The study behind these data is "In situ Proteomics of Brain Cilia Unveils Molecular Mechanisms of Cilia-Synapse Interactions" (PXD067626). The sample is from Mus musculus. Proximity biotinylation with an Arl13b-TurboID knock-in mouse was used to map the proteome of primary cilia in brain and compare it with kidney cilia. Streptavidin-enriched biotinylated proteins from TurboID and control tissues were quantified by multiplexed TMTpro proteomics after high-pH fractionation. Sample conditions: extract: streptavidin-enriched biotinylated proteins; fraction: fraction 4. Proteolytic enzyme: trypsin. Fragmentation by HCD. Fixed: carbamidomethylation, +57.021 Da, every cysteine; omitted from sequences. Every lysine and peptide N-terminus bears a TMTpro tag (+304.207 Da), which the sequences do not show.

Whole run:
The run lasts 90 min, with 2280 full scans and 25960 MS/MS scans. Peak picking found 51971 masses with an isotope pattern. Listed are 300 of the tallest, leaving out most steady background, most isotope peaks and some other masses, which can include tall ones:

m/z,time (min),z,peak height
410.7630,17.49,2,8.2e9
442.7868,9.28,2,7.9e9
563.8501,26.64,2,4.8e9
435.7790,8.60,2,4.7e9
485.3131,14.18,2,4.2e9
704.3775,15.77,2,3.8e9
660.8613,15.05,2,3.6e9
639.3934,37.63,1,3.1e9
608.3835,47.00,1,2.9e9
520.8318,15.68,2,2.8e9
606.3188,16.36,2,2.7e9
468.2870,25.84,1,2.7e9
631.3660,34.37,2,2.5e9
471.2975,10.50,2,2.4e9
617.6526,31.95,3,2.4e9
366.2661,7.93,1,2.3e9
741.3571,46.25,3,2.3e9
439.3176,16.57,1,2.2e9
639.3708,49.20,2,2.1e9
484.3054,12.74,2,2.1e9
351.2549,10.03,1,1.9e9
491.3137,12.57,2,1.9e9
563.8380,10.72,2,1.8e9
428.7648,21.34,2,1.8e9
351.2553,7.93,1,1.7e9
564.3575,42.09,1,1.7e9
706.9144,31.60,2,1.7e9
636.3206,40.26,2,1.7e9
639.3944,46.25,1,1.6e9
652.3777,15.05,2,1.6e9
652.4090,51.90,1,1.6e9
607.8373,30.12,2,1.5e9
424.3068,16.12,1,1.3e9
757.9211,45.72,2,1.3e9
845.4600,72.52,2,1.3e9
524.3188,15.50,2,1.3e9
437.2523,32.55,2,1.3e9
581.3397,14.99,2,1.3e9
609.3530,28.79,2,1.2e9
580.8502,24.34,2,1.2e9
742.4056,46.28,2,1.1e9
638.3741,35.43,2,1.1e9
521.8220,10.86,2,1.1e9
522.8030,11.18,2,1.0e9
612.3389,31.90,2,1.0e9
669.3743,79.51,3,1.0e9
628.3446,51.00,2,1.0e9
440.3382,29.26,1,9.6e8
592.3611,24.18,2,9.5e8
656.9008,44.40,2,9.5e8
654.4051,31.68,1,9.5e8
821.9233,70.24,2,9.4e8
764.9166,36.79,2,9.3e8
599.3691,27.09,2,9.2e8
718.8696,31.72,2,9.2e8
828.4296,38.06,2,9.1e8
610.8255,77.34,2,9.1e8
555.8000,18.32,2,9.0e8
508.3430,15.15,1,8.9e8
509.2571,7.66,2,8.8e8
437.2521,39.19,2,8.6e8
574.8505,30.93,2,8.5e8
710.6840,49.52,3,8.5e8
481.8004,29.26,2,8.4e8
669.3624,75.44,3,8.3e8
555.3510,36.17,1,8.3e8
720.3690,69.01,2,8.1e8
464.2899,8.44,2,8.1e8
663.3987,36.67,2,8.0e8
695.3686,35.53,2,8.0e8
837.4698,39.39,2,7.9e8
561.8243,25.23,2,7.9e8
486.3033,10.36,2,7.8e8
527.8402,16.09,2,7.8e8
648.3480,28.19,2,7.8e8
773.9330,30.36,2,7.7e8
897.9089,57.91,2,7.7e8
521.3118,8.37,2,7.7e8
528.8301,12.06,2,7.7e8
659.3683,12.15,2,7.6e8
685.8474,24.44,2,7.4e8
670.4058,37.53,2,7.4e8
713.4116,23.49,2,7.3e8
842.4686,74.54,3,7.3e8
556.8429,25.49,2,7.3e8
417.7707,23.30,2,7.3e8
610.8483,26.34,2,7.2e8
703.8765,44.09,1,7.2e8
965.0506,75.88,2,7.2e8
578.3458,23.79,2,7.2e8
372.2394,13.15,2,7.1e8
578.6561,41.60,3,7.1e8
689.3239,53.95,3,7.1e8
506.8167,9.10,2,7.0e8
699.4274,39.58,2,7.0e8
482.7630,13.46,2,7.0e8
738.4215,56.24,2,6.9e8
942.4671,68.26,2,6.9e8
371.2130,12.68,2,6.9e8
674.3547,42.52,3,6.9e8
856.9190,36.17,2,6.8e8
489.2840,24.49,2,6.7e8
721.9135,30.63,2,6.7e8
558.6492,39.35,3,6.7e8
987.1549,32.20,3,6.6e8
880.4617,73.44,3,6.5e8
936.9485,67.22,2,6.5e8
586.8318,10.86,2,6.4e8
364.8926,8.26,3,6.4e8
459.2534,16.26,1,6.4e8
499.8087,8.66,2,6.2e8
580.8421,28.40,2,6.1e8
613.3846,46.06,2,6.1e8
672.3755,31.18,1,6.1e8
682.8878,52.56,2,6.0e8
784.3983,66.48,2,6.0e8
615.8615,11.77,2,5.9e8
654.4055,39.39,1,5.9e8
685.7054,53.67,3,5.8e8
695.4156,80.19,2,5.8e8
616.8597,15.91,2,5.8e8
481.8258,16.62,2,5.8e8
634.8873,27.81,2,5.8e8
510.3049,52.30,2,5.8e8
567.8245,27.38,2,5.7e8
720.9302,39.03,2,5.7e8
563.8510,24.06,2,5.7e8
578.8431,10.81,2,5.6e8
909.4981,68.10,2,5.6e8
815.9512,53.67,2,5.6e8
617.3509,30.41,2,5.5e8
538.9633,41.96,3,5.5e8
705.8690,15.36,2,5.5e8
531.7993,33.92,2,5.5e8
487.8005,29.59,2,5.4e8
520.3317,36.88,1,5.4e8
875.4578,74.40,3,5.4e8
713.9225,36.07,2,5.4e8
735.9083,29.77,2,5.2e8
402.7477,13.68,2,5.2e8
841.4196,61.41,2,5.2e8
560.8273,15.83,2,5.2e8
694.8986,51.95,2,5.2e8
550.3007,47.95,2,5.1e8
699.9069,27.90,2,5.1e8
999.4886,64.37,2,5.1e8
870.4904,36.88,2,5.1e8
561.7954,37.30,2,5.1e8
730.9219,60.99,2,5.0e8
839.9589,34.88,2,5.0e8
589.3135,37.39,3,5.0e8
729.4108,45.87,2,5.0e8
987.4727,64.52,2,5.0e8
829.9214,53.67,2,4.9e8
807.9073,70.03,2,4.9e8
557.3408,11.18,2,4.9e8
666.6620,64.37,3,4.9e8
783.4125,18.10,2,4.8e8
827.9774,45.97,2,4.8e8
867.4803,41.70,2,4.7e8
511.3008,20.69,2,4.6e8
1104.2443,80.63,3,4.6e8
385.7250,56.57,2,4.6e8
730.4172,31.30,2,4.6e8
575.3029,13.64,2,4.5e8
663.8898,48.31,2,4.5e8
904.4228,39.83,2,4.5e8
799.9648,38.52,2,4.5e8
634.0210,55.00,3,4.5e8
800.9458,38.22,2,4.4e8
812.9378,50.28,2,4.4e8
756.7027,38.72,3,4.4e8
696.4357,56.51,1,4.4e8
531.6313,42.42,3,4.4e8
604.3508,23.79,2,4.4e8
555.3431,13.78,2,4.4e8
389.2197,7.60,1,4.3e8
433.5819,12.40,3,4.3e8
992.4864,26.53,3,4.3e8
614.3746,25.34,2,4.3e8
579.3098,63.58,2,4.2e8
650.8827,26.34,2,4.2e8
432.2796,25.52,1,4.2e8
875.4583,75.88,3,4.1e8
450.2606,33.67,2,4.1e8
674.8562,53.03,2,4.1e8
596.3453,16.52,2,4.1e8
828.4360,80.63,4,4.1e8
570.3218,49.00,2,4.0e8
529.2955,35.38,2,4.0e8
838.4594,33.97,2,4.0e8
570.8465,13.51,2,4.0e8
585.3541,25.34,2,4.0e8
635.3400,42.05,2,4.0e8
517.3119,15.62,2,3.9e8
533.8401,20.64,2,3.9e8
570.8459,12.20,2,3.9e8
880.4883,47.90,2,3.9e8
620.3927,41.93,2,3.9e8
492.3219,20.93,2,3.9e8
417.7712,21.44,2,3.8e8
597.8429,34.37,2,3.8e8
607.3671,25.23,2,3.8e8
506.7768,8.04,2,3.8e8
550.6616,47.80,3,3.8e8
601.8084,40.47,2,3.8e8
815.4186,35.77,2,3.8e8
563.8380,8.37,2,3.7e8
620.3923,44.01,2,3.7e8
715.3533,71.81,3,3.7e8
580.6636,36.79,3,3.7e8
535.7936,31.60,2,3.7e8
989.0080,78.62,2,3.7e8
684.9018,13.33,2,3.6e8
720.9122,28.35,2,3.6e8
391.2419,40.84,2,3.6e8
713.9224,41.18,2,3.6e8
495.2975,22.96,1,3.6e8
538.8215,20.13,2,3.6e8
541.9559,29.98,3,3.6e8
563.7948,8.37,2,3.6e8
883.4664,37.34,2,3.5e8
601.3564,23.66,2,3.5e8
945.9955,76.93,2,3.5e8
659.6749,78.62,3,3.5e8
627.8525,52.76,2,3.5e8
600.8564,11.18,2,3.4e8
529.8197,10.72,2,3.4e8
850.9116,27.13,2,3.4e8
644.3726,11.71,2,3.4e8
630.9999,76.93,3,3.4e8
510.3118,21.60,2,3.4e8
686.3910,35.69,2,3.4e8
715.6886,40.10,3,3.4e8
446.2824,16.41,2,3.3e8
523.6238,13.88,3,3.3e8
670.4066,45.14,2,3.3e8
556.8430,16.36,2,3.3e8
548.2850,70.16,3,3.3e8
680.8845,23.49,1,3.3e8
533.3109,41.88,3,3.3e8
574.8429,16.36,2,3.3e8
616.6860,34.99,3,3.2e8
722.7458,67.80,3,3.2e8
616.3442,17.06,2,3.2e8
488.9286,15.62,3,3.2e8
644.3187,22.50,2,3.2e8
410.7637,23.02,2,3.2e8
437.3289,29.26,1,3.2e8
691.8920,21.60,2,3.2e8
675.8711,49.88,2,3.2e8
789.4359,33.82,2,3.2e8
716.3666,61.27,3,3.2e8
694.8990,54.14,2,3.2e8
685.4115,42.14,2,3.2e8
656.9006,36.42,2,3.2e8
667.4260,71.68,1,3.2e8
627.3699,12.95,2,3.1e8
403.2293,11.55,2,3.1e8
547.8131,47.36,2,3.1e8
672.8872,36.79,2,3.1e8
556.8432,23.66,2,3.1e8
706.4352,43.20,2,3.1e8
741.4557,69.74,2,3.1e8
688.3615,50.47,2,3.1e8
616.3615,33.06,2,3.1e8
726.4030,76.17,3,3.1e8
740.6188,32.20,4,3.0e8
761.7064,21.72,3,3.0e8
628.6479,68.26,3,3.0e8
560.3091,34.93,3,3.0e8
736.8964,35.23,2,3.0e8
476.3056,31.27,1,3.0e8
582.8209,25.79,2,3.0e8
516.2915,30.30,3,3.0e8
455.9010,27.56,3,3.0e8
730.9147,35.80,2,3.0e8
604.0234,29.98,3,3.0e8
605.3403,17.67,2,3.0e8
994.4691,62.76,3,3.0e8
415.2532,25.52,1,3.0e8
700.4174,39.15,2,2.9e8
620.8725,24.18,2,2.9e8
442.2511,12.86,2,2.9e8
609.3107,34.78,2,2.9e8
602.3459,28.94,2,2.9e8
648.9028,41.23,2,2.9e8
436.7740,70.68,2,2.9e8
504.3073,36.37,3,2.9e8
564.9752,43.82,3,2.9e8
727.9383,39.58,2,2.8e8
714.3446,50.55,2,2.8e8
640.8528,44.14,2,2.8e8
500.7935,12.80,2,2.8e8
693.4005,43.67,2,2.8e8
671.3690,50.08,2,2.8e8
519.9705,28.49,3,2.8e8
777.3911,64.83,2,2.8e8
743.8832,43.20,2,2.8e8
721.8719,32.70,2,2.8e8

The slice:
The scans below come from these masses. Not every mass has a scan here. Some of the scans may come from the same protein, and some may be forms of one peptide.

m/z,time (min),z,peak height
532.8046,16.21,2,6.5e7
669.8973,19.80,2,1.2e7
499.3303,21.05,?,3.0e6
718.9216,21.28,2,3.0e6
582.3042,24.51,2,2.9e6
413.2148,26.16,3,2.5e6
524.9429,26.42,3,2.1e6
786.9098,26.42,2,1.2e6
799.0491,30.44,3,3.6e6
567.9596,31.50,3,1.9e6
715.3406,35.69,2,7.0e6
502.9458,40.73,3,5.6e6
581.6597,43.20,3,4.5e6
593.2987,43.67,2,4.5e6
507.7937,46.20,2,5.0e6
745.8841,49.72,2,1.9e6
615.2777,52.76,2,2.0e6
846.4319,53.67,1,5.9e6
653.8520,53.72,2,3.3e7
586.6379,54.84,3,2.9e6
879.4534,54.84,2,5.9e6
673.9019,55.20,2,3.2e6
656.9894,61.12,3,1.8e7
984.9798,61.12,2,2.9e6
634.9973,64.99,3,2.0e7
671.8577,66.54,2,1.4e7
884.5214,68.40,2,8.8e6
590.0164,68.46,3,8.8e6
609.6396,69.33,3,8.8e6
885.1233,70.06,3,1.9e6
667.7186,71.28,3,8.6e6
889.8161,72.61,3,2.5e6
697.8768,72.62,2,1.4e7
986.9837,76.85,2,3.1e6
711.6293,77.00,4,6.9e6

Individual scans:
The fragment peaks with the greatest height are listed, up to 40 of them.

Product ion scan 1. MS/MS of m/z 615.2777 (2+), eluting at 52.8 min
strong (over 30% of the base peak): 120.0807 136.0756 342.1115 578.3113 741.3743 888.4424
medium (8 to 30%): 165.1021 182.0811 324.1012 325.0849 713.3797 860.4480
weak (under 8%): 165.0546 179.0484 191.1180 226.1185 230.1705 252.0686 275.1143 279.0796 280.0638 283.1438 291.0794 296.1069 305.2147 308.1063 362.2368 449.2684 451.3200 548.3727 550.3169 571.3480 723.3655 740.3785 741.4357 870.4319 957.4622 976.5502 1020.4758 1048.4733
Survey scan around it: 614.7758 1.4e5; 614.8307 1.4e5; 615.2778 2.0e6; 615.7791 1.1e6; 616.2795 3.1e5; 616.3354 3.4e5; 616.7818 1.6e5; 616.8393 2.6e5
Fragment ions: 182.08 is y1 +Y, 342.11 is y2 +C, 362.24 is b1 +G, 449.27 is b2 +S, 578.31 is b3 +E, 741.37 is b4 +Y, 888.44 is b5 +F, 1048.47 is b6 +C, 324.10 is y2-H2O, 723.37 is b4-H2O, 870.43 is b5-H2O, 550.32 is a3, 713.38 is a4, 860.45 is a5, 1020.48 is a6, 308.11 is FC internal, 120.08 is imm F, 136.08 is imm Y, 305.21 is cleaved tag
Plausible peptides:
#1 GSEYFCY	0.99

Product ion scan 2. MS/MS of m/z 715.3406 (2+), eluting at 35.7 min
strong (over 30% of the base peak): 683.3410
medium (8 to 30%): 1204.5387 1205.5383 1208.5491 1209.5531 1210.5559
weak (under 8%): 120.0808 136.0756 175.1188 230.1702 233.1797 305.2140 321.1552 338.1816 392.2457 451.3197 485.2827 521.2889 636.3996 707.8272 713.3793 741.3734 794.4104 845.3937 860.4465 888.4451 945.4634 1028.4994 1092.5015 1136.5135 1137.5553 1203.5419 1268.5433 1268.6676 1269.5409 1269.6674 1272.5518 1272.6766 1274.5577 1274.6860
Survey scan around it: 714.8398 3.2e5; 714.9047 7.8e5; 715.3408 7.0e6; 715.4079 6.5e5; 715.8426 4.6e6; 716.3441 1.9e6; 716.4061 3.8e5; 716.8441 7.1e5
Fragment ions: 175.12 is y1 +R, 338.18 is y2 +Y, 392.25 is b1 +S, 521.29 is b2 +E, 741.37 is b4 +GY, 888.45 is b5 +F, 945.46 is b6 +G, 1092.50 is b7 +M(+15.99), 321.16 is y2-NH3, 845.39 is y7-CH4SO, 1028.50 is b7-CH4SO, 713.38 is a4, 860.45 is a5, 683.34 is precursor-CH4SO²⁺, 120.08 is imm F, 136.08 is imm Y, 305.21 is cleaved tag
Plausible peptides:
#1 SEGYFGM(+15.99)YR	0.90

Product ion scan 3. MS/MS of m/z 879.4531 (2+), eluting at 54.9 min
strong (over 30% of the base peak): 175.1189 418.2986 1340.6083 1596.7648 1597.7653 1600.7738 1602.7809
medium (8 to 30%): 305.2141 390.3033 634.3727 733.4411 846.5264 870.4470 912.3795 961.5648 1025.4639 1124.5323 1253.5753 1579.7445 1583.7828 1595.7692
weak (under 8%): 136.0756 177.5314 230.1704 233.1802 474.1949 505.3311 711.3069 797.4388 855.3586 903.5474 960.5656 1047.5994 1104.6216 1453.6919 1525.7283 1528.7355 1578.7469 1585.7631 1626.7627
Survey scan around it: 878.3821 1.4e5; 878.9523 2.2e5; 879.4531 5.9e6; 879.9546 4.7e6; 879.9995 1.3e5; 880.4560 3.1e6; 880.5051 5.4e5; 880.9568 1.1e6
Fragment ions: 175.12 is y1 +R, 711.31 is y6, 855.36 is y8 +GS, 912.38 is y9 +G, 1025.46 is y10 +L, 1124.53 is y11 +V, 1253.58 is y12 +E, 1340.61 is y13 +S, 418.30 is b1 +I, 505.33 is b2 +S, 634.37 is b3 +E, 733.44 is b4 +V, 846.53 is b5 +L, 903.55 is b6 +G, 960.57 is b7 +G, 1047.60 is b8 +S, 1104.62 is b9 +G, 1583.78 is b13, 474.19 is y4-NH3, 390.30 is a1, 870.45 is precursor-H2O²⁺, 136.08 is imm Y, 305.21 is cleaved tag
Plausible peptides:
#1 ISEVLGGSGYNSDR	0.99

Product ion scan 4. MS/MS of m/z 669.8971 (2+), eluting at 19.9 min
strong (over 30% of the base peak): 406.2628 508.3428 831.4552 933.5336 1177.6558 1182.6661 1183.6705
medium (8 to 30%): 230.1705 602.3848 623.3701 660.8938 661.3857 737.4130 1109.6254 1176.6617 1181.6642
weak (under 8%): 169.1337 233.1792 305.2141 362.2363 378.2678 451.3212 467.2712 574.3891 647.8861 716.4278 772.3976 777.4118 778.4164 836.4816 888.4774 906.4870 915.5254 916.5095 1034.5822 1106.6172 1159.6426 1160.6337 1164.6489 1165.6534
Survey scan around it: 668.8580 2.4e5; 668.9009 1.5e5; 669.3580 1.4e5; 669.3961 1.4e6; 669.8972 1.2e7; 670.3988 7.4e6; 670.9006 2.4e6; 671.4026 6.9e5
Fragment ions: 451.32 is y1 +K, 508.34 is y2 +G, 623.37 is y3 +D, 737.41 is y4 +N, 836.48 is y5 +V, 933.53 is y6 +P, 467.27 is y6²⁺, 406.26 is b1 +T, 602.38 is b3 +PV, 716.43 is b4 +N, 831.46 is b5 +D, 888.48 is b6 +G, 915.53 is y6-H2O, 916.51 is y6-NH3, 378.27 is a1, 574.39 is a3, 660.89 is precursor-H2O²⁺, 661.39 is precursor-NH3²⁺, 305.21 is cleaved tag
Plausible peptides:
#1 TPVNDGK	0.99

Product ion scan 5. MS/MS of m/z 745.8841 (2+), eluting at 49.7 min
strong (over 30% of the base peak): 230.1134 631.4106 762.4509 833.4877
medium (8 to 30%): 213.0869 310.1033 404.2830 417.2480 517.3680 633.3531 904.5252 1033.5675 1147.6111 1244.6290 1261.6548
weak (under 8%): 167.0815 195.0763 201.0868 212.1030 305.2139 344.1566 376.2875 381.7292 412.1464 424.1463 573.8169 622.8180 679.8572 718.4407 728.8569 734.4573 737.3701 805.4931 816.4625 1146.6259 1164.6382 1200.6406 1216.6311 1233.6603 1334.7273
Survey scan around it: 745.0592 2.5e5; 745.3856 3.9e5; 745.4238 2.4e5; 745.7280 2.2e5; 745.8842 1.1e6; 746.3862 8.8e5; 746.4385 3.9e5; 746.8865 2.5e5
Fragment ions: 230.11 is y2 +PN, 344.16 is y3 +N, 404.28 is b1 +V, 517.37 is b2 +L, 631.41 is b3 +N, 762.45 is b4 +M, 833.49 is b5 +A, 904.53 is b6 +A, 1033.57 is b7 +E, 1147.61 is b8 +N, 1261.65 is b9 +N, 212.10 is y2-H2O, 213.09 is y2-NH3, 816.46 is b5-NH3, 1244.63 is b9-NH3, 376.29 is a1, 734.46 is a4, 805.49 is a5, 1233.66 is a9, 737.37 is precursor-NH3²⁺, 201.09 is AE internal, 305.21 is cleaved tag
Plausible peptides:
#1 VLNMAAENNPN	0.99

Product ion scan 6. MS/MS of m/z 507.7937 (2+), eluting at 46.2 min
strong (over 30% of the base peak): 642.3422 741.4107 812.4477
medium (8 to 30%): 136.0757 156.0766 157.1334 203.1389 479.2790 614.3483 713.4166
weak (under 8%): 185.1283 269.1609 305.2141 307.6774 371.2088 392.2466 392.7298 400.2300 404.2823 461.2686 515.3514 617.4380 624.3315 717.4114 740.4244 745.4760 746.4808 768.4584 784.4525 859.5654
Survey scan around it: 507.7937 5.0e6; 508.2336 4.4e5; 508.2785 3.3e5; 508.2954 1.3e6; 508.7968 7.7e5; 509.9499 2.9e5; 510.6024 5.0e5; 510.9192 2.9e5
Fragment ions: 203.14 is y2 +LA, 392.25 is b1 +S, 479.28 is b2 +S, 642.34 is b3 +Y, 741.41 is b4 +V, 812.45 is b5 +A, 185.13 is y2-H2O, 461.27 is b2-H2O, 624.33 is b3-H2O, 614.35 is a3, 713.42 is a4, 784.45 is a5, 136.08 is imm Y, 305.21 is cleaved tag
Plausible peptides:
#1 SSYVALA	0.98

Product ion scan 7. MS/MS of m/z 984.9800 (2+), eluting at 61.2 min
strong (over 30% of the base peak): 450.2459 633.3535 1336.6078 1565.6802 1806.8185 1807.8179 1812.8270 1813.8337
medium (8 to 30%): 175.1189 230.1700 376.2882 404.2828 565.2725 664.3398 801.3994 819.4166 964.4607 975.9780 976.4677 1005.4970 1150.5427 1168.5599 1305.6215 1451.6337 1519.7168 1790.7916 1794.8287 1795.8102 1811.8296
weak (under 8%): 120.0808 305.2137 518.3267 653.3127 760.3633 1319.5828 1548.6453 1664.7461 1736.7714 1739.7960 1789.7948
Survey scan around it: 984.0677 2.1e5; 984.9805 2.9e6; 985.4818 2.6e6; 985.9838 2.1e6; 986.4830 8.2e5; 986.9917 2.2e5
Fragment ions: 175.12 is y1 +R, 450.25 is y3 +FQ, 565.27 is y4 +D, 664.34 is y5 +V, 801.40 is y6 +H, 964.46 is y7 +Y, 1150.54 is y8 +W, 1336.61 is y10 +GE, 1451.63 is y11 +D, 1565.68 is y12 +N, 404.28 is b1 +V, 518.33 is b2 +N, 633.35 is b3 +D, 819.42 is b5 +GE, 1005.50 is b6 +W, 1168.56 is b7 +Y, 1305.62 is b8 +H, 653.31 is b8²⁺, 1519.72 is b10 +VD, 760.36 is b10²⁺, 1794.83 is b12 +FQ, 1319.58 is y10-NH3, 1548.65 is y12-NH3, 376.29 is a1, 975.98 is precursor-H2O²⁺, 976.47 is precursor-NH3²⁺, 120.08 is imm F, 305.21 is cleaved tag
Plausible peptides:
#1 VNDGEWYHVDFQR	0.99

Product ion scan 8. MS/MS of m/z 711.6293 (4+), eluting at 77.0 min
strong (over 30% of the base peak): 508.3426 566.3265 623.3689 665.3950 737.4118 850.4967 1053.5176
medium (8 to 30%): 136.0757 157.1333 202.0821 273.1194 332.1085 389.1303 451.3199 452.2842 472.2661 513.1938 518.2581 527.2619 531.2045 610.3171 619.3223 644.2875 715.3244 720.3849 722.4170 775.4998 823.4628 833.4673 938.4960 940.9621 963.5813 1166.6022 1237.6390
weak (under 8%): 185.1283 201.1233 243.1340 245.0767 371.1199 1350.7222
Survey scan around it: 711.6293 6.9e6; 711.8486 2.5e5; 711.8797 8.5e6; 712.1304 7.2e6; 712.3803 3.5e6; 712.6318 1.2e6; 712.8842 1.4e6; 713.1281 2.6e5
Fragment ions: 451.32 is y1 +K, 508.34 is y2 +G, 623.37 is y3 +D, 737.41 is y4 +N, 850.50 is y5 +I, 963.58 is y6 +I, 452.28 is b1 +F, 566.33 is b2 +N, 665.40 is b3 +V, 722.42 is b4 +G, 823.46 is b5 +T, 938.50 is b6 +D, 1053.52 is b7 +D, 1166.60 is b8 +I, 1237.64 is b9 +A, 1350.72 is b10 +I, 720.38 is y4-NH3, 833.47 is y5-NH3, 157.13 is IA-CO internal, 185.13 is IA internal, 202.08 is SN internal, 243.13 is IE internal, 273.12 is SNA internal, 332.11 is TDD internal, 389.13 is GTDD internal
Plausible peptides:
#1 FNVGTDDIAIEESNAIINDGK	0.99

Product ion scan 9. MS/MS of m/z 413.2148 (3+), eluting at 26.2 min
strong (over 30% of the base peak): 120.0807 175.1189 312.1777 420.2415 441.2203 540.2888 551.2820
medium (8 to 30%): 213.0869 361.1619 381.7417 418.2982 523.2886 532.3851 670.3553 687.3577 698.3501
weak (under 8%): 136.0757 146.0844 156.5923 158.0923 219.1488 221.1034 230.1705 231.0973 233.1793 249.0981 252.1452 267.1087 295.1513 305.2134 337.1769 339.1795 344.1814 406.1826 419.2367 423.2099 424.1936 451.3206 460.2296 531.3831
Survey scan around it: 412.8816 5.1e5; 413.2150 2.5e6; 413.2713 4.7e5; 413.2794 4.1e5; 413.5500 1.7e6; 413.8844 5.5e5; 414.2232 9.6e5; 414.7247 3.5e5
Fragment ions: 175.12 is y1 +R, 312.18 is y2 +H, 156.59 is y2²⁺, 441.22 is y3 +E, 540.29 is y4 +V, 687.36 is y5 +F, 344.18 is y5²⁺, 420.24 is b1 +D, 551.28 is b2 +M, 698.35 is b3 +F, 158.09 is y1-NH3, 295.15 is y2-NH3, 423.21 is y3-H2O, 424.19 is y3-NH3, 523.29 is a2, 670.36 is a3, 249.10 is EH-H2O internal, 267.11 is EH internal, 120.08 is imm F, 305.21 is cleaved tag
Plausible peptides:
#1 DMFVEHR	0.99

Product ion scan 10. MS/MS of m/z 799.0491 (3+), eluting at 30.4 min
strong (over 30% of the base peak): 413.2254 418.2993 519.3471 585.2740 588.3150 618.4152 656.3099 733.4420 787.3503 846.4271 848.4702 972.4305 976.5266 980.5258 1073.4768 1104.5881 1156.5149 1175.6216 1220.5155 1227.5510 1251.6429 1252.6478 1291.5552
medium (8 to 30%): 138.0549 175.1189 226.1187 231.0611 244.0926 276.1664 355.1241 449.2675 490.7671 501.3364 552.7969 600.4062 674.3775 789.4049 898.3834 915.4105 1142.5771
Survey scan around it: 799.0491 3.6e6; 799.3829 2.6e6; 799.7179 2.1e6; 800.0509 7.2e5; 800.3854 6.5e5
Fragment ions: 175.12 is y1 +R, 276.17 is y2 +T, 413.23 is y3 +H, 585.27 is y5 +GD, 656.31 is y6 +A, 787.35 is y7 +M, 915.41 is y8 +Q, 972.43 is y9 +G, 1073.48 is y10 +T, 1220.52 is y11 +M(+15.99), 1291.56 is y12 +A, 418.30 is b1 +L, 519.35 is b2 +T, 618.42 is b3 +V, 733.44 is b4 +D, 848.47 is b5 +D, 976.53 is b6 +Q, 1104.59 is b7 +Q, 1175.62 is b8 +A, 898.38 is y8-NH3, 1156.51 is y11-CH4SO, 1227.55 is y12-CH4SO, 501.34 is b2-H2O, 600.41 is b3-H2O, 231.06 is DD internal, 244.09 is DQ internal
Plausible peptides:
#1 LTVDDQQAM(+15.99)TGQMAGDHTR	0.99

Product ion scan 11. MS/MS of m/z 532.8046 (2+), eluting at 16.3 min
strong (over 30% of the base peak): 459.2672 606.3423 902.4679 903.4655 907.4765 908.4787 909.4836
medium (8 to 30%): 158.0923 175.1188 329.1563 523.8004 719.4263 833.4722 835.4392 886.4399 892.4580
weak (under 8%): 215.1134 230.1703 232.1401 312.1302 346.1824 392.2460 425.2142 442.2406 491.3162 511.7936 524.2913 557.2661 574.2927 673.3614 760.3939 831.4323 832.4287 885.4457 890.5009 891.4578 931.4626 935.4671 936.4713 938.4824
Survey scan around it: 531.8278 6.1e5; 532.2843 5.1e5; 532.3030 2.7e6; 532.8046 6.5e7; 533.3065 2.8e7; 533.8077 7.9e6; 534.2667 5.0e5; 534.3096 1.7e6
Fragment ions: 175.12 is y1 +R, 232.14 is y2 +G, 346.18 is y3 +N, 459.27 is y4 +L, 574.29 is y5 +D, 673.36 is y6 +V, 392.25 is b1 +S, 491.32 is b2 +V, 606.34 is b3 +D, 719.43 is b4 +L, 833.47 is b5 +N, 158.09 is y1-NH3, 215.11 is y2-NH3, 329.16 is y3-NH3, 442.24 is y4-NH3, 557.27 is y5-NH3, 523.80 is precursor-H2O²⁺, 524.29 is precursor-NH3²⁺
Plausible peptides:
#1 SVDLNGR	0.99

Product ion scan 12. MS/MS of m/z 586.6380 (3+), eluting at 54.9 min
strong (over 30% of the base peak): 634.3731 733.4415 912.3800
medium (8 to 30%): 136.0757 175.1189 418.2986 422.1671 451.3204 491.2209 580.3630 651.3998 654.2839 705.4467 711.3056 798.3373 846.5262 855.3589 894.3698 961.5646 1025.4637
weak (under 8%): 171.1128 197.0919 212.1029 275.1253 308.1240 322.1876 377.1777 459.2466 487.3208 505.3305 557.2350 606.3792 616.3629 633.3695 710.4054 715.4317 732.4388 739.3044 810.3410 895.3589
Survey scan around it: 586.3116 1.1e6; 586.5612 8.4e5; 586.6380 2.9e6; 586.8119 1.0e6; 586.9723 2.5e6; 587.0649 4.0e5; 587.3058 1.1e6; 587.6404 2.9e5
The same neutral mass as scan 3, at another charge and at about the same time. The peaks in common include that scan's b3, b4, b5, y1, y6, y8, y9 and y10.
Fragment ions: 175.12 is y1 +R, 377.18 is y3 +SD, 491.22 is y4 +N, 654.28 is y5 +Y, 711.31 is y6 +G, 798.34 is y7 +S, 855.36 is y8 +G, 912.38 is y9 +G, 1025.46 is y10 +L, 418.30 is b1 +I, 505.33 is b2 +S, 634.37 is b3 +E, 733.44 is b4 +V, 846.53 is b5 +L, 894.37 is y9-H2O, 895.36 is y9-NH3, 487.32 is b2-H2O, 616.36 is b3-H2O, 715.43 is b4-H2O, 606.38 is a3, 705.45 is a4, 171.11 is LG internal, 308.12 is SGY internal, 422.17 is SGYN internal, 136.08 is imm Y
Plausible peptides:
#1 ISEVLGGSGYNSDR	0.99

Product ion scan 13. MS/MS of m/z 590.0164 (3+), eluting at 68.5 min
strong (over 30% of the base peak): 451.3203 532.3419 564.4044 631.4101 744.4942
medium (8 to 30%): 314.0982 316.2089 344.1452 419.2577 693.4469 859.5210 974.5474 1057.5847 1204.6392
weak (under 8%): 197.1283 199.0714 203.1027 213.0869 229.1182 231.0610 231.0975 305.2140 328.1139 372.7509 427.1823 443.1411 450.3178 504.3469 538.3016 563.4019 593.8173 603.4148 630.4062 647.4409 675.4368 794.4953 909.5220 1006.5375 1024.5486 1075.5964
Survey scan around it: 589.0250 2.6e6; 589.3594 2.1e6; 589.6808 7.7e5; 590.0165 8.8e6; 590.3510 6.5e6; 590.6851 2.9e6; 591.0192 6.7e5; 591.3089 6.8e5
Fragment ions: 451.32 is y1 +K, 564.40 is y2 +L, 693.45 is y3 +E, 794.50 is y4 +T, 909.52 is y5 +D, 1024.55 is y6 +D, 419.26 is b1 +N, 532.34 is b2 +L, 631.41 is b3 +V, 744.49 is b4 +I, 859.52 is b5 +D, 974.55 is b6 +D, 1075.60 is b7 +T, 1204.64 is b8 +E, 675.44 is y3-H2O, 1006.54 is y6-H2O, 1057.58 is b7-H2O, 504.35 is a2, 603.41 is a3, 203.10 is TE-CO internal, 213.09 is TE-H2O internal, 229.12 is ID internal, 231.06 is DD internal, 231.10 is TE internal, 344.15 is IDD internal, 305.21 is cleaved tag
Plausible peptides:
#1 NLVIDDTELK	0.99

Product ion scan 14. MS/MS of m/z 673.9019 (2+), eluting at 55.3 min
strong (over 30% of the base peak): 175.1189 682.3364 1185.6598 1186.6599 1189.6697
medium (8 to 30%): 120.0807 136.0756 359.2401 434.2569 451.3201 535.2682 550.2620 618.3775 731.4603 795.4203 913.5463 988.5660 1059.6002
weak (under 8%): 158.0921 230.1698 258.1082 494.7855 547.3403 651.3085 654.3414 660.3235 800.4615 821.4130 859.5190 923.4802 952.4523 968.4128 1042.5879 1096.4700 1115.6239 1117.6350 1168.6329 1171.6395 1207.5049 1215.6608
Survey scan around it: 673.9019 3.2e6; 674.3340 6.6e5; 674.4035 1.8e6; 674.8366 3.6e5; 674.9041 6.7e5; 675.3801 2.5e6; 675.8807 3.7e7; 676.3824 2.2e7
Fragment ions: 175.12 is y1 +R, 359.24 is y3 +AI, 800.46 is y7, 913.55 is y8 +L, 434.26 is b1 +E, 547.34 is b2 +L, 618.38 is b3 +A, 731.46 is b4 +L, 859.52 is b5 +Q, 988.57 is b6 +E, 1059.60 is b7 +A, 158.09 is y1-NH3
Plausible peptides:
#1 ELALQEAIR	0.99

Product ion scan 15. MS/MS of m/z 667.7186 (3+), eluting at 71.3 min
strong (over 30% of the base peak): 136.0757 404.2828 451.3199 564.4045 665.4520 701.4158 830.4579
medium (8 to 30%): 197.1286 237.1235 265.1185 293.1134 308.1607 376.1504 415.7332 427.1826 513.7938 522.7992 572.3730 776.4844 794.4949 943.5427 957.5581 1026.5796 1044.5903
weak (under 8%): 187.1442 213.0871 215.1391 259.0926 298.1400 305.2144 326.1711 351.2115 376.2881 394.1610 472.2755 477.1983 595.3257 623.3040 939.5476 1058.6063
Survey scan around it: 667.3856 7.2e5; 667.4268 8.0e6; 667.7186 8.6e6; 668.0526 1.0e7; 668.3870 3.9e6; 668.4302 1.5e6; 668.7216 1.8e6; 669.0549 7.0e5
Fragment ions: 451.32 is y1 +K, 564.40 is y2 +L, 665.45 is y3 +T, 794.49 is y4 +E, 957.56 is y5 +Y, 1058.61 is y6 +T, 404.28 is b1 +V, 572.37 is b3 +PA, 701.42 is b4 +E, 830.46 is b5 +E, 943.54 is b6 +I, 1044.59 is b7 +T, 776.48 is y4-H2O, 939.55 is y5-H2O, 1026.58 is b7-H2O, 376.29 is a1, 187.14 is IT-CO internal, 197.13 is IT-H2O internal, 215.14 is IT internal, 237.12 is TY-CO internal, 259.09 is EE internal, 265.12 is TY internal, 293.11 is YE internal, 298.14 is PAE internal, 376.15 is TYE-H2O internal, 394.16 is TYE internal, 427.18 is PAEE internal, 136.08 is imm Y, 305.21 is cleaved tag
Plausible peptides:
#1 VPAEEITYETLK	0.99

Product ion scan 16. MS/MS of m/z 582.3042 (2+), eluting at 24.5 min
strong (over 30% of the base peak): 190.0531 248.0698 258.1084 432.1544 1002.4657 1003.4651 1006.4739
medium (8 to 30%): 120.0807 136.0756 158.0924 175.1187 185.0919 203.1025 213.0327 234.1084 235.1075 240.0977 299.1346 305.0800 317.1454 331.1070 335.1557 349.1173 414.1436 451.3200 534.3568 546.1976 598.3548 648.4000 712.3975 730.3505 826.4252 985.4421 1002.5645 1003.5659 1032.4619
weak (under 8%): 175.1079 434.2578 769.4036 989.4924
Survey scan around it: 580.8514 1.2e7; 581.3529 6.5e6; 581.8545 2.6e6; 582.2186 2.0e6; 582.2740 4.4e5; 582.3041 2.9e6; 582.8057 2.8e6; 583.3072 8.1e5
Fragment ions: 175.12 is y1 +R, 730.35 is y6, 434.26 is b1 +E, 769.40 is b4 +SFT, 826.43 is b5 +G, 989.49 is b6 +Y, 158.09 is y1-NH3, 120.08 is imm F, 136.08 is imm Y
Plausible peptides:
#1 ESFTGYR	0.90

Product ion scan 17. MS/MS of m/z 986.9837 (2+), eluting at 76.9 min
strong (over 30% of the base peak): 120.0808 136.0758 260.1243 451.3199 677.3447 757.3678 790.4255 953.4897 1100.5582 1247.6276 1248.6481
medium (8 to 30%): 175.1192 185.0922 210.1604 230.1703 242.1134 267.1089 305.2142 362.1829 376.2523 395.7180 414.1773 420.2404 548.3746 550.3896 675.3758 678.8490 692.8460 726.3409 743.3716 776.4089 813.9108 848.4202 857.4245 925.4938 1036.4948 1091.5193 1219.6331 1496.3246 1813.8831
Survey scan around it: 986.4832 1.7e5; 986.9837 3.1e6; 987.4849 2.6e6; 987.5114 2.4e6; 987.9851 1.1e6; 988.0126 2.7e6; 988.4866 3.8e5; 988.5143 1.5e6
Fragment ions: 260.12 is y3 +PGS, 726.34 is y7, 420.24 is b1 +D, 677.34 is b3 +QE, 790.43 is b4 +L, 953.49 is b5 +Y, 1100.56 is b6 +F, 1247.63 is b7 +F, 692.85 is b8²⁺ +H, 757.37 is b9²⁺ +E, 813.91 is b10²⁺ +L, 857.42 is b11²⁺ +S, 242.11 is y3-H2O, 848.42 is b11-H2O²⁺, 925.49 is a5, 1219.63 is a7, 185.09 is SP internal, 267.11 is HE internal, 414.18 is FHE internal, 120.08 is imm F, 136.08 is imm Y, 305.21 is cleaved tag
Plausible peptides:
#1 DQELYFFHELSPGS	0.98

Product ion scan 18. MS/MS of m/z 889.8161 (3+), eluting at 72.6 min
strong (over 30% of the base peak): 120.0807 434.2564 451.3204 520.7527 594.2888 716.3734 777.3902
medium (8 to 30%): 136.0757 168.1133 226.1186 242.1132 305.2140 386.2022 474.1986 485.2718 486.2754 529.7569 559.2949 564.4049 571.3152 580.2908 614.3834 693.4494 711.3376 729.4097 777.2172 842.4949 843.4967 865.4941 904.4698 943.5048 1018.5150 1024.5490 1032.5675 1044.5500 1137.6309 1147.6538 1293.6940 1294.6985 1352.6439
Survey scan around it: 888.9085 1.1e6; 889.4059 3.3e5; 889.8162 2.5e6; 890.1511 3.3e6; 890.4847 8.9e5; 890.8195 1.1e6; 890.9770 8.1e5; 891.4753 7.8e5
Against scan 13, the neutral mass is about 899.40 Da heavier. The peaks in common include that scan's y1, y2, y3 and y6.
Fragment ions: 451.32 is y1 +K, 564.40 is y2 +L, 693.45 is y3 +E, 1024.55 is y6 +DDT, 1137.63 is y7 +I, 904.47 is b5, 1018.52 is b6 +N, 305.21 is cleaved tag
Plausible peptides:
#1 VENQENVSNLVIDDTELK	0.90

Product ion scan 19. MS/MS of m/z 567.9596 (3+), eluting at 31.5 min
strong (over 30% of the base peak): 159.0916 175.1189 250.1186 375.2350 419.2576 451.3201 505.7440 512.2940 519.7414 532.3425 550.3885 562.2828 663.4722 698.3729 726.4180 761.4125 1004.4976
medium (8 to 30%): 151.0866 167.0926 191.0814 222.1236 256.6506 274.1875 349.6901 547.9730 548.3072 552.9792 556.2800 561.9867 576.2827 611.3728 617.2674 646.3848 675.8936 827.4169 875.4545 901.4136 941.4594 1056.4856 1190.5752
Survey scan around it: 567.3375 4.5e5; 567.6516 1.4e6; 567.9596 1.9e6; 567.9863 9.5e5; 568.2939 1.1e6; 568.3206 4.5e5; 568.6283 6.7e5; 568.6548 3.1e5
Fragment ions: 175.12 is y1 +R, 274.19 is y2 +V, 375.24 is y3 +T, 512.29 is y4 +H, 256.65 is y4²⁺, 698.37 is y5 +W, 349.69 is y5²⁺, 827.42 is y6 +E, 941.46 is y7 +N, 1056.49 is y8 +D, 419.26 is b1 +N, 532.34 is b2 +L, 646.38 is b3 +N, 761.41 is b4 +D, 875.45 is b5 +N, 1004.50 is b6 +E, 1190.58 is b7 +W, 519.74 is y8-H2O²⁺, 562.28 is precursor-NH3³⁺, 159.09 is imm W
Plausible peptides:
#1 NLNDNEWHTVR	0.99

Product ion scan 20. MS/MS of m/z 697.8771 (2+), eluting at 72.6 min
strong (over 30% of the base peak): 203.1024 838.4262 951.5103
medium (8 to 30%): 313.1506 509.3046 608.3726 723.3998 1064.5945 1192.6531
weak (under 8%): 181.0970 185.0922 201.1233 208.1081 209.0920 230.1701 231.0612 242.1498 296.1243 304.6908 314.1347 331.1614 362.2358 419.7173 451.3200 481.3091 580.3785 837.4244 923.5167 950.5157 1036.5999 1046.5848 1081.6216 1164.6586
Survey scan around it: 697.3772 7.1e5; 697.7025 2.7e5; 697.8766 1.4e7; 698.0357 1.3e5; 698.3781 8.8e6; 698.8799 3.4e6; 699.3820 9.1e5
Fragment ions: 203.10 is y2 +PS, 331.16 is y3 +Q, 362.24 is b1 +G, 509.30 is b2 +F, 608.37 is b3 +V, 723.40 is b4 +D, 838.43 is b5 +D, 951.51 is b6 +I, 1064.59 is b7 +I, 1192.65 is b8 +Q, 185.09 is y2-H2O, 313.15 is y3-H2O, 314.13 is y3-NH3, 1046.58 is b7-H2O, 481.31 is a2, 580.38 is a3, 923.52 is a6, 1036.60 is a7, 1164.66 is a8, 231.06 is DD internal, 242.15 is IQ internal
Plausible peptides:
#1 GFVDDIIQPS	0.99

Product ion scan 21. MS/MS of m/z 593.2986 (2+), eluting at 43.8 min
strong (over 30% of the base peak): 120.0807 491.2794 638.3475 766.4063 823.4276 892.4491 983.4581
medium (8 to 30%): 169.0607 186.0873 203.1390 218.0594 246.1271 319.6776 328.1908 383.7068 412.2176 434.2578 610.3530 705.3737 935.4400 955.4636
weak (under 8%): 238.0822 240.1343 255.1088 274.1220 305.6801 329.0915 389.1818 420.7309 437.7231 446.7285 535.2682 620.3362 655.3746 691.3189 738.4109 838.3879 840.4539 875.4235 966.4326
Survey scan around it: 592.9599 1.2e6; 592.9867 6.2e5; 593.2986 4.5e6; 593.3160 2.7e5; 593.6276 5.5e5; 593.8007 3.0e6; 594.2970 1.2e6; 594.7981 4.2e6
Fragment ions: 203.14 is y2 +LA, 434.26 is b1 +E, 491.28 is b2 +G, 638.35 is b3 +F, 766.41 is b4 +Q, 823.43 is b5 +G, 983.46 is b6 +C, 620.34 is b3-H2O, 966.43 is b6-NH3, 610.35 is a3, 738.41 is a4, 955.46 is a6, 186.09 is QG internal, 218.06 is GC internal, 246.13 is CL-CO internal, 274.12 is CL internal, 120.08 is imm F
Plausible peptides:
#1 EGFQGCLA	0.99

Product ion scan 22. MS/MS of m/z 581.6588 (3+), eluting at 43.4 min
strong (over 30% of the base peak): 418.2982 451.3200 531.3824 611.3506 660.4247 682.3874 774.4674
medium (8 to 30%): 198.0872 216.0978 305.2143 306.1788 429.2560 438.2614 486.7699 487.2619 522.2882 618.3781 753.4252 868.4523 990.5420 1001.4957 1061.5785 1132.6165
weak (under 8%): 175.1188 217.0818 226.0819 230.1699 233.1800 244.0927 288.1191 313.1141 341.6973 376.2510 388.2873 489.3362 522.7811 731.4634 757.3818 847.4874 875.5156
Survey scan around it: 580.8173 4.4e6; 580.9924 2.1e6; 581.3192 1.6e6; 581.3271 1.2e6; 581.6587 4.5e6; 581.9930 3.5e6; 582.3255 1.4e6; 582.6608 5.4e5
Fragment ions: 451.32 is y1 +K, 611.35 is y2 +C, 306.18 is y2²⁺, 682.39 is y3 +A, 341.70 is y3²⁺, 753.43 is y4 +A, 868.45 is y5 +D, 418.30 is b1 +L, 531.38 is b2 +I, 660.42 is b3 +E, 774.47 is b4 +N, 875.52 is b5 +T, 990.54 is b6 +D, 1061.58 is b7 +A, 1132.62 is b8 +A, 198.09 is NT-H2O internal, 216.10 is NT internal, 217.08 is TD internal, 226.08 is EN-H2O internal, 244.09 is EN internal, 288.12 is TDA internal, 305.21 is cleaved tag
Plausible peptides:
#1 LIENTDAACK	0.99

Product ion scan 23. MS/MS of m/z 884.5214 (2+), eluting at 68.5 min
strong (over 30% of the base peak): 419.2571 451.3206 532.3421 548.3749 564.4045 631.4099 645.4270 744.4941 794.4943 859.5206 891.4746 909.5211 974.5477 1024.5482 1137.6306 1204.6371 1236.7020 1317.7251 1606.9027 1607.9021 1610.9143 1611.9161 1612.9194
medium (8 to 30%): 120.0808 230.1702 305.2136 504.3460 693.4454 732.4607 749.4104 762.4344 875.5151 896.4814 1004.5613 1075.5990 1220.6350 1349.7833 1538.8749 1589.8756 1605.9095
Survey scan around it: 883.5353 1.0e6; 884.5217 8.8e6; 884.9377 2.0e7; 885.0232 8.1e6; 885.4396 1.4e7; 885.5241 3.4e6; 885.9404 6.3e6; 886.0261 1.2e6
The same neutral mass as scan 13, in a different charge state and at about the same time. Recurring here: that scan's b7, b8, y1, y2, y3, y4, y5 and y6.
Fragment ions: 451.32 is y1 +K, 564.40 is y2 +L, 693.45 is y3 +E, 794.49 is y4 +T, 909.52 is y5 +D, 1024.55 is y6 +D, 1137.63 is y7 +I, 1236.70 is y8 +V, 1349.78 is y9 +L, 419.26 is b1 +N, 532.34 is b2 +L, 631.41 is b3 +V, 744.49 is b4 +I, 859.52 is b5 +D, 974.55 is b6 +D, 1075.60 is b7 +T, 1204.64 is b8 +E, 1317.73 is b9 +L, 504.35 is a2, 875.52 is precursor-H2O²⁺, 305.21 is cleaved tag
Plausible peptides:
#1 NLVIDDTELK	0.99

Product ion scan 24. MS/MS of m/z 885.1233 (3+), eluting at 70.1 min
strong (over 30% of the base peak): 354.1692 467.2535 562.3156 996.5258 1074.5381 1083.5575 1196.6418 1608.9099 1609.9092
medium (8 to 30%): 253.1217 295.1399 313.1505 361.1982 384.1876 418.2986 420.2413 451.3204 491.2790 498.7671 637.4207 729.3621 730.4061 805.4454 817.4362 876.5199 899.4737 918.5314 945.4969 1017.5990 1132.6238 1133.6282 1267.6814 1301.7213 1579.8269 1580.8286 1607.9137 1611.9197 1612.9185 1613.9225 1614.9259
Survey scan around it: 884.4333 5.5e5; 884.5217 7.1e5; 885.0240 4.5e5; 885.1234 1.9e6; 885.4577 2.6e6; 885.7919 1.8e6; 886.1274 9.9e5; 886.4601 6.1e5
Fragment ions: 361.20 is y2 +WR, 899.47 is y8, 996.53 is y9 +P, 498.77 is y9²⁺, 1083.56 is y10 +S, 1196.64 is y11 +L, 1267.68 is y12 +A, 1579.83 is y15 +PSQ, 420.24 is b1 +D, 491.28 is b2 +A, 562.32 is b3 +A, 730.41 is b5 +PA, 817.44 is b6 +S, 945.50 is b7 +Q, 1074.54 is b8 +E, 295.14 is PSQ-H2O internal, 313.15 is PSQ internal, 384.19 is PASQ internal, 1580.83 is y15 13C
Plausible peptides:
#1 DAAPASQEPSQALSPPAGLAEWR	0.99

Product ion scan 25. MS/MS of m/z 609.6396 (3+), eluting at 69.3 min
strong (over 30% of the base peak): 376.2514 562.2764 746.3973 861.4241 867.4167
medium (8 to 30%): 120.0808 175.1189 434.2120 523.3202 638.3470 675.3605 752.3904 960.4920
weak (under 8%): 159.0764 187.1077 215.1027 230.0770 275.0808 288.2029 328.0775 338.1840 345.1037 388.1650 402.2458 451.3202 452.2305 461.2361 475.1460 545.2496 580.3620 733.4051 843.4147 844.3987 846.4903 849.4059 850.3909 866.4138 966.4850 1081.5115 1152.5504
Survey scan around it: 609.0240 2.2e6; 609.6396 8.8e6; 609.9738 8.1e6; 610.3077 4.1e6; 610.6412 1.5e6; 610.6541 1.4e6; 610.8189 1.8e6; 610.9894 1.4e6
Fragment ions: 175.12 is y1 +R, 288.20 is y2 +L, 402.25 is y3 +N, 562.28 is y4 +C, 675.36 is y5 +L, 338.18 is y5²⁺, 746.40 is y6 +A, 861.42 is y7 +D, 960.49 is y8 +V, 376.25 is b1 +A, 523.32 is b2 +F, 638.35 is b3 +D, 752.39 is b4 +N, 867.42 is b5 +D, 966.49 is b6 +V, 1081.51 is b7 +D, 1152.55 is b8 +A, 545.25 is y4-NH3, 843.41 is y7-H2O, 844.40 is y7-NH3, 849.41 is b5-H2O, 850.39 is b5-NH3, 187.11 is DV-CO internal, 215.10 is DV internal, 230.08 is DN internal, 275.08 is CN internal, 345.10 is DND internal, 388.17 is LCN internal, 120.08 is imm F
Plausible peptides:
#1 AFDNDVDALCNLR	0.99

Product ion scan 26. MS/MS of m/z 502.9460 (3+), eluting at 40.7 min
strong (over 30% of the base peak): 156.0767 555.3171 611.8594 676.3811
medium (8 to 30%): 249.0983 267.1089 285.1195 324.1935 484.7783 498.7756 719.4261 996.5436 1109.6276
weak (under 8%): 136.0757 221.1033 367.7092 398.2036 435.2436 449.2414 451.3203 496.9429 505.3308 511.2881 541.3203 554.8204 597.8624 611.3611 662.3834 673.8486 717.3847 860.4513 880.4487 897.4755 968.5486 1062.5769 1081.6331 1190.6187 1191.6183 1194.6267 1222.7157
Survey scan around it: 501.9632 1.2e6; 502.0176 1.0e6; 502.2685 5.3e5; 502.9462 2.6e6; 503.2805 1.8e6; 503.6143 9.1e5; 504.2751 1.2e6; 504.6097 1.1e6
Fragment ions: 156.08 is y1 +H, 285.12 is y2 +E, 398.20 is y3 +L, 511.29 is y4 +L, 860.45 is y7 +SYV, 324.19 is b3²⁺ +RAD, 367.71 is b4²⁺ +S, 897.48 is b5 +Y, 449.24 is b5²⁺, 996.54 is b6 +V, 498.78 is b6²⁺, 1109.63 is b7 +L, 555.32 is b7²⁺, 1222.72 is b8 +L, 611.86 is b8²⁺, 676.38 is b9²⁺ +E, 267.11 is y2-H2O, 717.38 is b4-NH3, 880.45 is b5-NH3, 968.55 is a6, 1081.63 is a7, 496.94 is precursor-H2O³⁺, 136.08 is imm Y
Plausible peptides:
#1 RADSYVLLEH	0.99

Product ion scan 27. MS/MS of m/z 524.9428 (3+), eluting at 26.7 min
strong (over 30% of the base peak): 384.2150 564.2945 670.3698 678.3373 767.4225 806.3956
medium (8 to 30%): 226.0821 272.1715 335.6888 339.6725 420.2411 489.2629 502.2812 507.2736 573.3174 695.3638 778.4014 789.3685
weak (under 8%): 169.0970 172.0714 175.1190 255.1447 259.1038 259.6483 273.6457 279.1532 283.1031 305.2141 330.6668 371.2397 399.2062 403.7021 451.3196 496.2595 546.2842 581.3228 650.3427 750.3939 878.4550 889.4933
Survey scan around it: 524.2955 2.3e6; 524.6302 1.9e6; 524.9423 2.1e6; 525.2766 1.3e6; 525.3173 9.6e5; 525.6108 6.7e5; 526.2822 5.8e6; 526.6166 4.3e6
Fragment ions: 175.12 is y1 +R, 272.17 is y2 +P, 371.24 is y3 +V, 502.28 is y4 +M, 573.32 is y5 +A, 670.37 is y6 +P, 335.69 is y6²⁺, 767.42 is y7 +P, 384.22 is y7²⁺, 420.24 is b1 +D, 507.27 is b2 +S, 564.29 is b3 +G, 678.34 is b4 +N, 806.40 is b5 +Q, 255.14 is y2-NH3, 750.39 is y7-NH3, 878.46 is y8-NH3, 489.26 is b2-H2O, 546.28 is b3-H2O, 789.37 is b5-NH3, 650.34 is a4, 778.40 is a5, 169.10 is PA internal, 172.07 is GN internal, 259.10 is SGN internal, 399.21 is PAMV internal, 496.26 is PPAMV internal, 305.21 is cleaved tag
Plausible peptides:
#1 DSGNQPPAMVPR	0.99

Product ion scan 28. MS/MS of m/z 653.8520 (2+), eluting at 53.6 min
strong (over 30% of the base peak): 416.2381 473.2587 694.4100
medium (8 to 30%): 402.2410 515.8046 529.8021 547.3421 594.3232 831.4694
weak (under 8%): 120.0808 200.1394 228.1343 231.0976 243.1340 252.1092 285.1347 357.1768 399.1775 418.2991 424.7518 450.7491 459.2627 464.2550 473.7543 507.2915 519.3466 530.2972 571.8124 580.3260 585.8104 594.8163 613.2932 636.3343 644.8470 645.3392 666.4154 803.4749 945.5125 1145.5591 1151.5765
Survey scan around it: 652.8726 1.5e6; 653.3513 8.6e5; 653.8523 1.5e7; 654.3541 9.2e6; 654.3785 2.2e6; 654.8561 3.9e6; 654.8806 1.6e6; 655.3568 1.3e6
Fragment ions: 613.29 is y5, 418.30 is b1 +L, 547.34 is b2 +E, 694.41 is b3 +F, 831.47 is b4 +H, 416.24 is b4²⁺, 945.51 is b5 +N, 473.26 is b5²⁺, 529.80 is b6²⁺ +I, 594.32 is b7²⁺ +E, 231.10 is y2-H2O, 464.26 is b5-H2O²⁺, 585.81 is b7-NH3²⁺, 519.35 is a2, 666.42 is a3, 803.47 is a4, 644.85 is precursor-H2O²⁺, 645.34 is precursor-NH3²⁺, 200.14 is NI-CO internal, 228.13 is NI internal, 243.13 is IE internal, 252.11 is HN internal, 285.13 is FH internal, 357.18 is NIE internal, 399.18 is FHN internal, 120.08 is imm F
Plausible peptides:
#1 LEFHNIET	0.99

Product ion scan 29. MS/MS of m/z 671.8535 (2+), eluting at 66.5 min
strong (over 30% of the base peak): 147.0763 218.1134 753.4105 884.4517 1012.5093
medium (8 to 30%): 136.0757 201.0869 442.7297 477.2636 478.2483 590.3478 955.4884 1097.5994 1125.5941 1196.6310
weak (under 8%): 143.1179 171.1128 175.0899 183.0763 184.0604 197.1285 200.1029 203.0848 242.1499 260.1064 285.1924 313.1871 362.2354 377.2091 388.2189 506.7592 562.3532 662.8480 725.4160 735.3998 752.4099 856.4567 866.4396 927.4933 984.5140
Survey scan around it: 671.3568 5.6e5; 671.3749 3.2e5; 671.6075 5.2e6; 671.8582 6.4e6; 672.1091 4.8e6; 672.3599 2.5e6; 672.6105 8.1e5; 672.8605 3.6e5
Fragment ions: 147.08 is y1 +Q, 218.11 is y2 +A, 388.22 is y4 +GL, 866.44 is y8, 362.24 is b1 +G, 477.26 is b2 +D, 590.35 is b3 +L, 753.41 is b4 +Y, 884.45 is b5 +M, 955.49 is b6 +A, 1012.51 is b7 +G, 1125.59 is b8 +L, 1196.63 is b9 +A, 200.10 is y2-H2O, 201.09 is y2-NH3, 313.19 is y3-H2O, 735.40 is b4-H2O, 562.35 is a3, 725.42 is a4, 856.46 is a5, 927.49 is a6, 984.51 is a7, 1097.60 is a8, 662.85 is precursor-H2O²⁺, 143.12 is GL-CO internal, 171.11 is GL internal, 175.09 is MA-CO internal, 203.08 is MA internal, 242.15 is AGL internal, 260.11 is MAG internal, 136.08 is imm Y
Plausible peptides:
#1 GDLYMAGLAQ	0.99

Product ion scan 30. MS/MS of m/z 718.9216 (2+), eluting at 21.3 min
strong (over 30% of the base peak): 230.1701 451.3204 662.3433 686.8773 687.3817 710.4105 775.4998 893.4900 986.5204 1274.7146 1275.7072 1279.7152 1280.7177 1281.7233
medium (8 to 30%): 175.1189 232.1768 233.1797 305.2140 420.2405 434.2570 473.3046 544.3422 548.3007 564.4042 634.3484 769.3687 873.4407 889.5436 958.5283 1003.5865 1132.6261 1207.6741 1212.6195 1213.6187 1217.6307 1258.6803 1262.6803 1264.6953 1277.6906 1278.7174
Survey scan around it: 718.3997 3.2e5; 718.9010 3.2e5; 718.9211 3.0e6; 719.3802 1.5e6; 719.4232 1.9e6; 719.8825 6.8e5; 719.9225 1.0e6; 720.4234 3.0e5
Fragment ions: 451.32 is y1 +K, 564.40 is y2 +I, 775.50 is y4 +PN, 889.54 is y5 +N, 1003.59 is y6 +N, 434.26 is b1 +E, 548.30 is b2 +N, 662.34 is b3 +N, 873.44 is b5 +PN, 986.52 is b6 +I, 634.35 is a3, 958.53 is a6, 710.41 is precursor-NH3²⁺, 305.21 is cleaved tag
Plausible peptides:
#1 ENNPNIK	0.95

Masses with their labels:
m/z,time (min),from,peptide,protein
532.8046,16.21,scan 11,SVDLNGR,Nrxn1 (or a close relative)
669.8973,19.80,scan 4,TPVNDGK,Nrxn3
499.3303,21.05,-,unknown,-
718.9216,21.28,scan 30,ENNPNIK,Nrxn3
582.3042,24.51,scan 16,ESFTGYR,Tmlhe
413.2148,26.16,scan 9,DMFVEHR,Pccb
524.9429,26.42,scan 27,DSGNQPPAMVPR,Gstk1
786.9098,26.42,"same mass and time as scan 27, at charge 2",DSGNQPPAMVPR,Gstk1
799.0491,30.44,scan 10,LTVDDQQAM(+15.99)TGQMAGDHTR,Nrxn1
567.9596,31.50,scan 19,NLNDNEWHTVR,Nrxn1
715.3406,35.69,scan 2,SEGYFGM(+15.99)YR,Slc25a22
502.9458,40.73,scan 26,RADSYVLLEH,Anapc5
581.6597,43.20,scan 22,LIENTDAACK,Gstk1
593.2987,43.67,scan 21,EGFQGCLA,Nrxn1
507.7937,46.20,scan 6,SSYVALA,Nrxn1
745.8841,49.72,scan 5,VLNMAAENNPN,Nrxn3
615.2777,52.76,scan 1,GSEYFCY,Nrxn1
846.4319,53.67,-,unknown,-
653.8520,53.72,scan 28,LEFHNIET,Nrxn1 (or a close relative)
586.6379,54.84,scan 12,ISEVLGGSGYNSDR,Efr3b
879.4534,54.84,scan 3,ISEVLGGSGYNSDR,Efr3b
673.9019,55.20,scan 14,ELALQEAIR,Anapc5
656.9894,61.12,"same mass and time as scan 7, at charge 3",VNDGEWYHVDFQR,Nrxn1
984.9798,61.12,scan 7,VNDGEWYHVDFQR,Nrxn1
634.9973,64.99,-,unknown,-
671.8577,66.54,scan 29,GDLYMAGLAQ,Nrxn3
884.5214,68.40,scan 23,NLVIDDTELK,Cap1
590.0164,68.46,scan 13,NLVIDDTELK,Cap1
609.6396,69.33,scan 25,AFDNDVDALCNLR,Pccb
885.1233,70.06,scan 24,DAAPASQEPSQALSPPAGLAEWR,Nudt19
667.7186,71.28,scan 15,VPAEEITYETLK,Efr3b
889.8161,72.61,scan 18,VENQENVSNLVIDDTELK,Cap1
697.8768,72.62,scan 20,GFVDDIIQPS,Pccb
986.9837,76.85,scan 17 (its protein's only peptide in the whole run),DQELYFFHELSPGS,Tars1 (rests on one peptide)
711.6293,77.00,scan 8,FNVGTDDIAIEESNAIINDGK,Nrxn1

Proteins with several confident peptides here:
- Scans 1, 6, 7, 8, 10, 11, 19, 21 and 28: 9 peptides of Neurexin-1 (Nrxn1, Q9CS84). These scans cover residues 288-294, 577-589, 810-820, 830-856, 920-926, 1054-1068 and 1198-1218 of its 1514 residues. 2 of the peptides could also come from a close relative.
- Scans 3, 12 and 15: 2 peptides of Protein EFR3 homolog B (Efr3b, Q6ZQ18). These scans cover residues 660-673 and 716-727 of its 817 residues.
- Scans 4, 5, 29 and 30: 4 peptides of Neurexin-3 (Nrxn3, Q6P9K9). These scans cover residues 990-999, 1171-1177 and 1273-1285 of its 1571 residues.
- Scans 9, 20 and 25: 3 peptides of Propionyl-CoA carboxylase beta chain, mitochondrial (Pccb, Q99MN9). These scans cover residues 85-91, 262-274 and 502-511 of its 541 residues.
- Scans 13, 18 and 23: 2 peptides of Adenylyl cyclase-associated protein 1 (Cap1, P40124). These scans cover residues 330-347 of its 474 residues.
- Scans 14 and 26: 2 peptides of Anaphase-promoting complex subunit 5 (Anapc5, Q8BTZ4). These scans cover residues 306-314 and 339-348 of its 740 residues.
- Scans 22 and 27: 2 peptides of Glutathione S-transferase kappa 1 (Gstk1, Q9DCM2). These scans cover residues 50-61 and 168-177 of its 226 residues.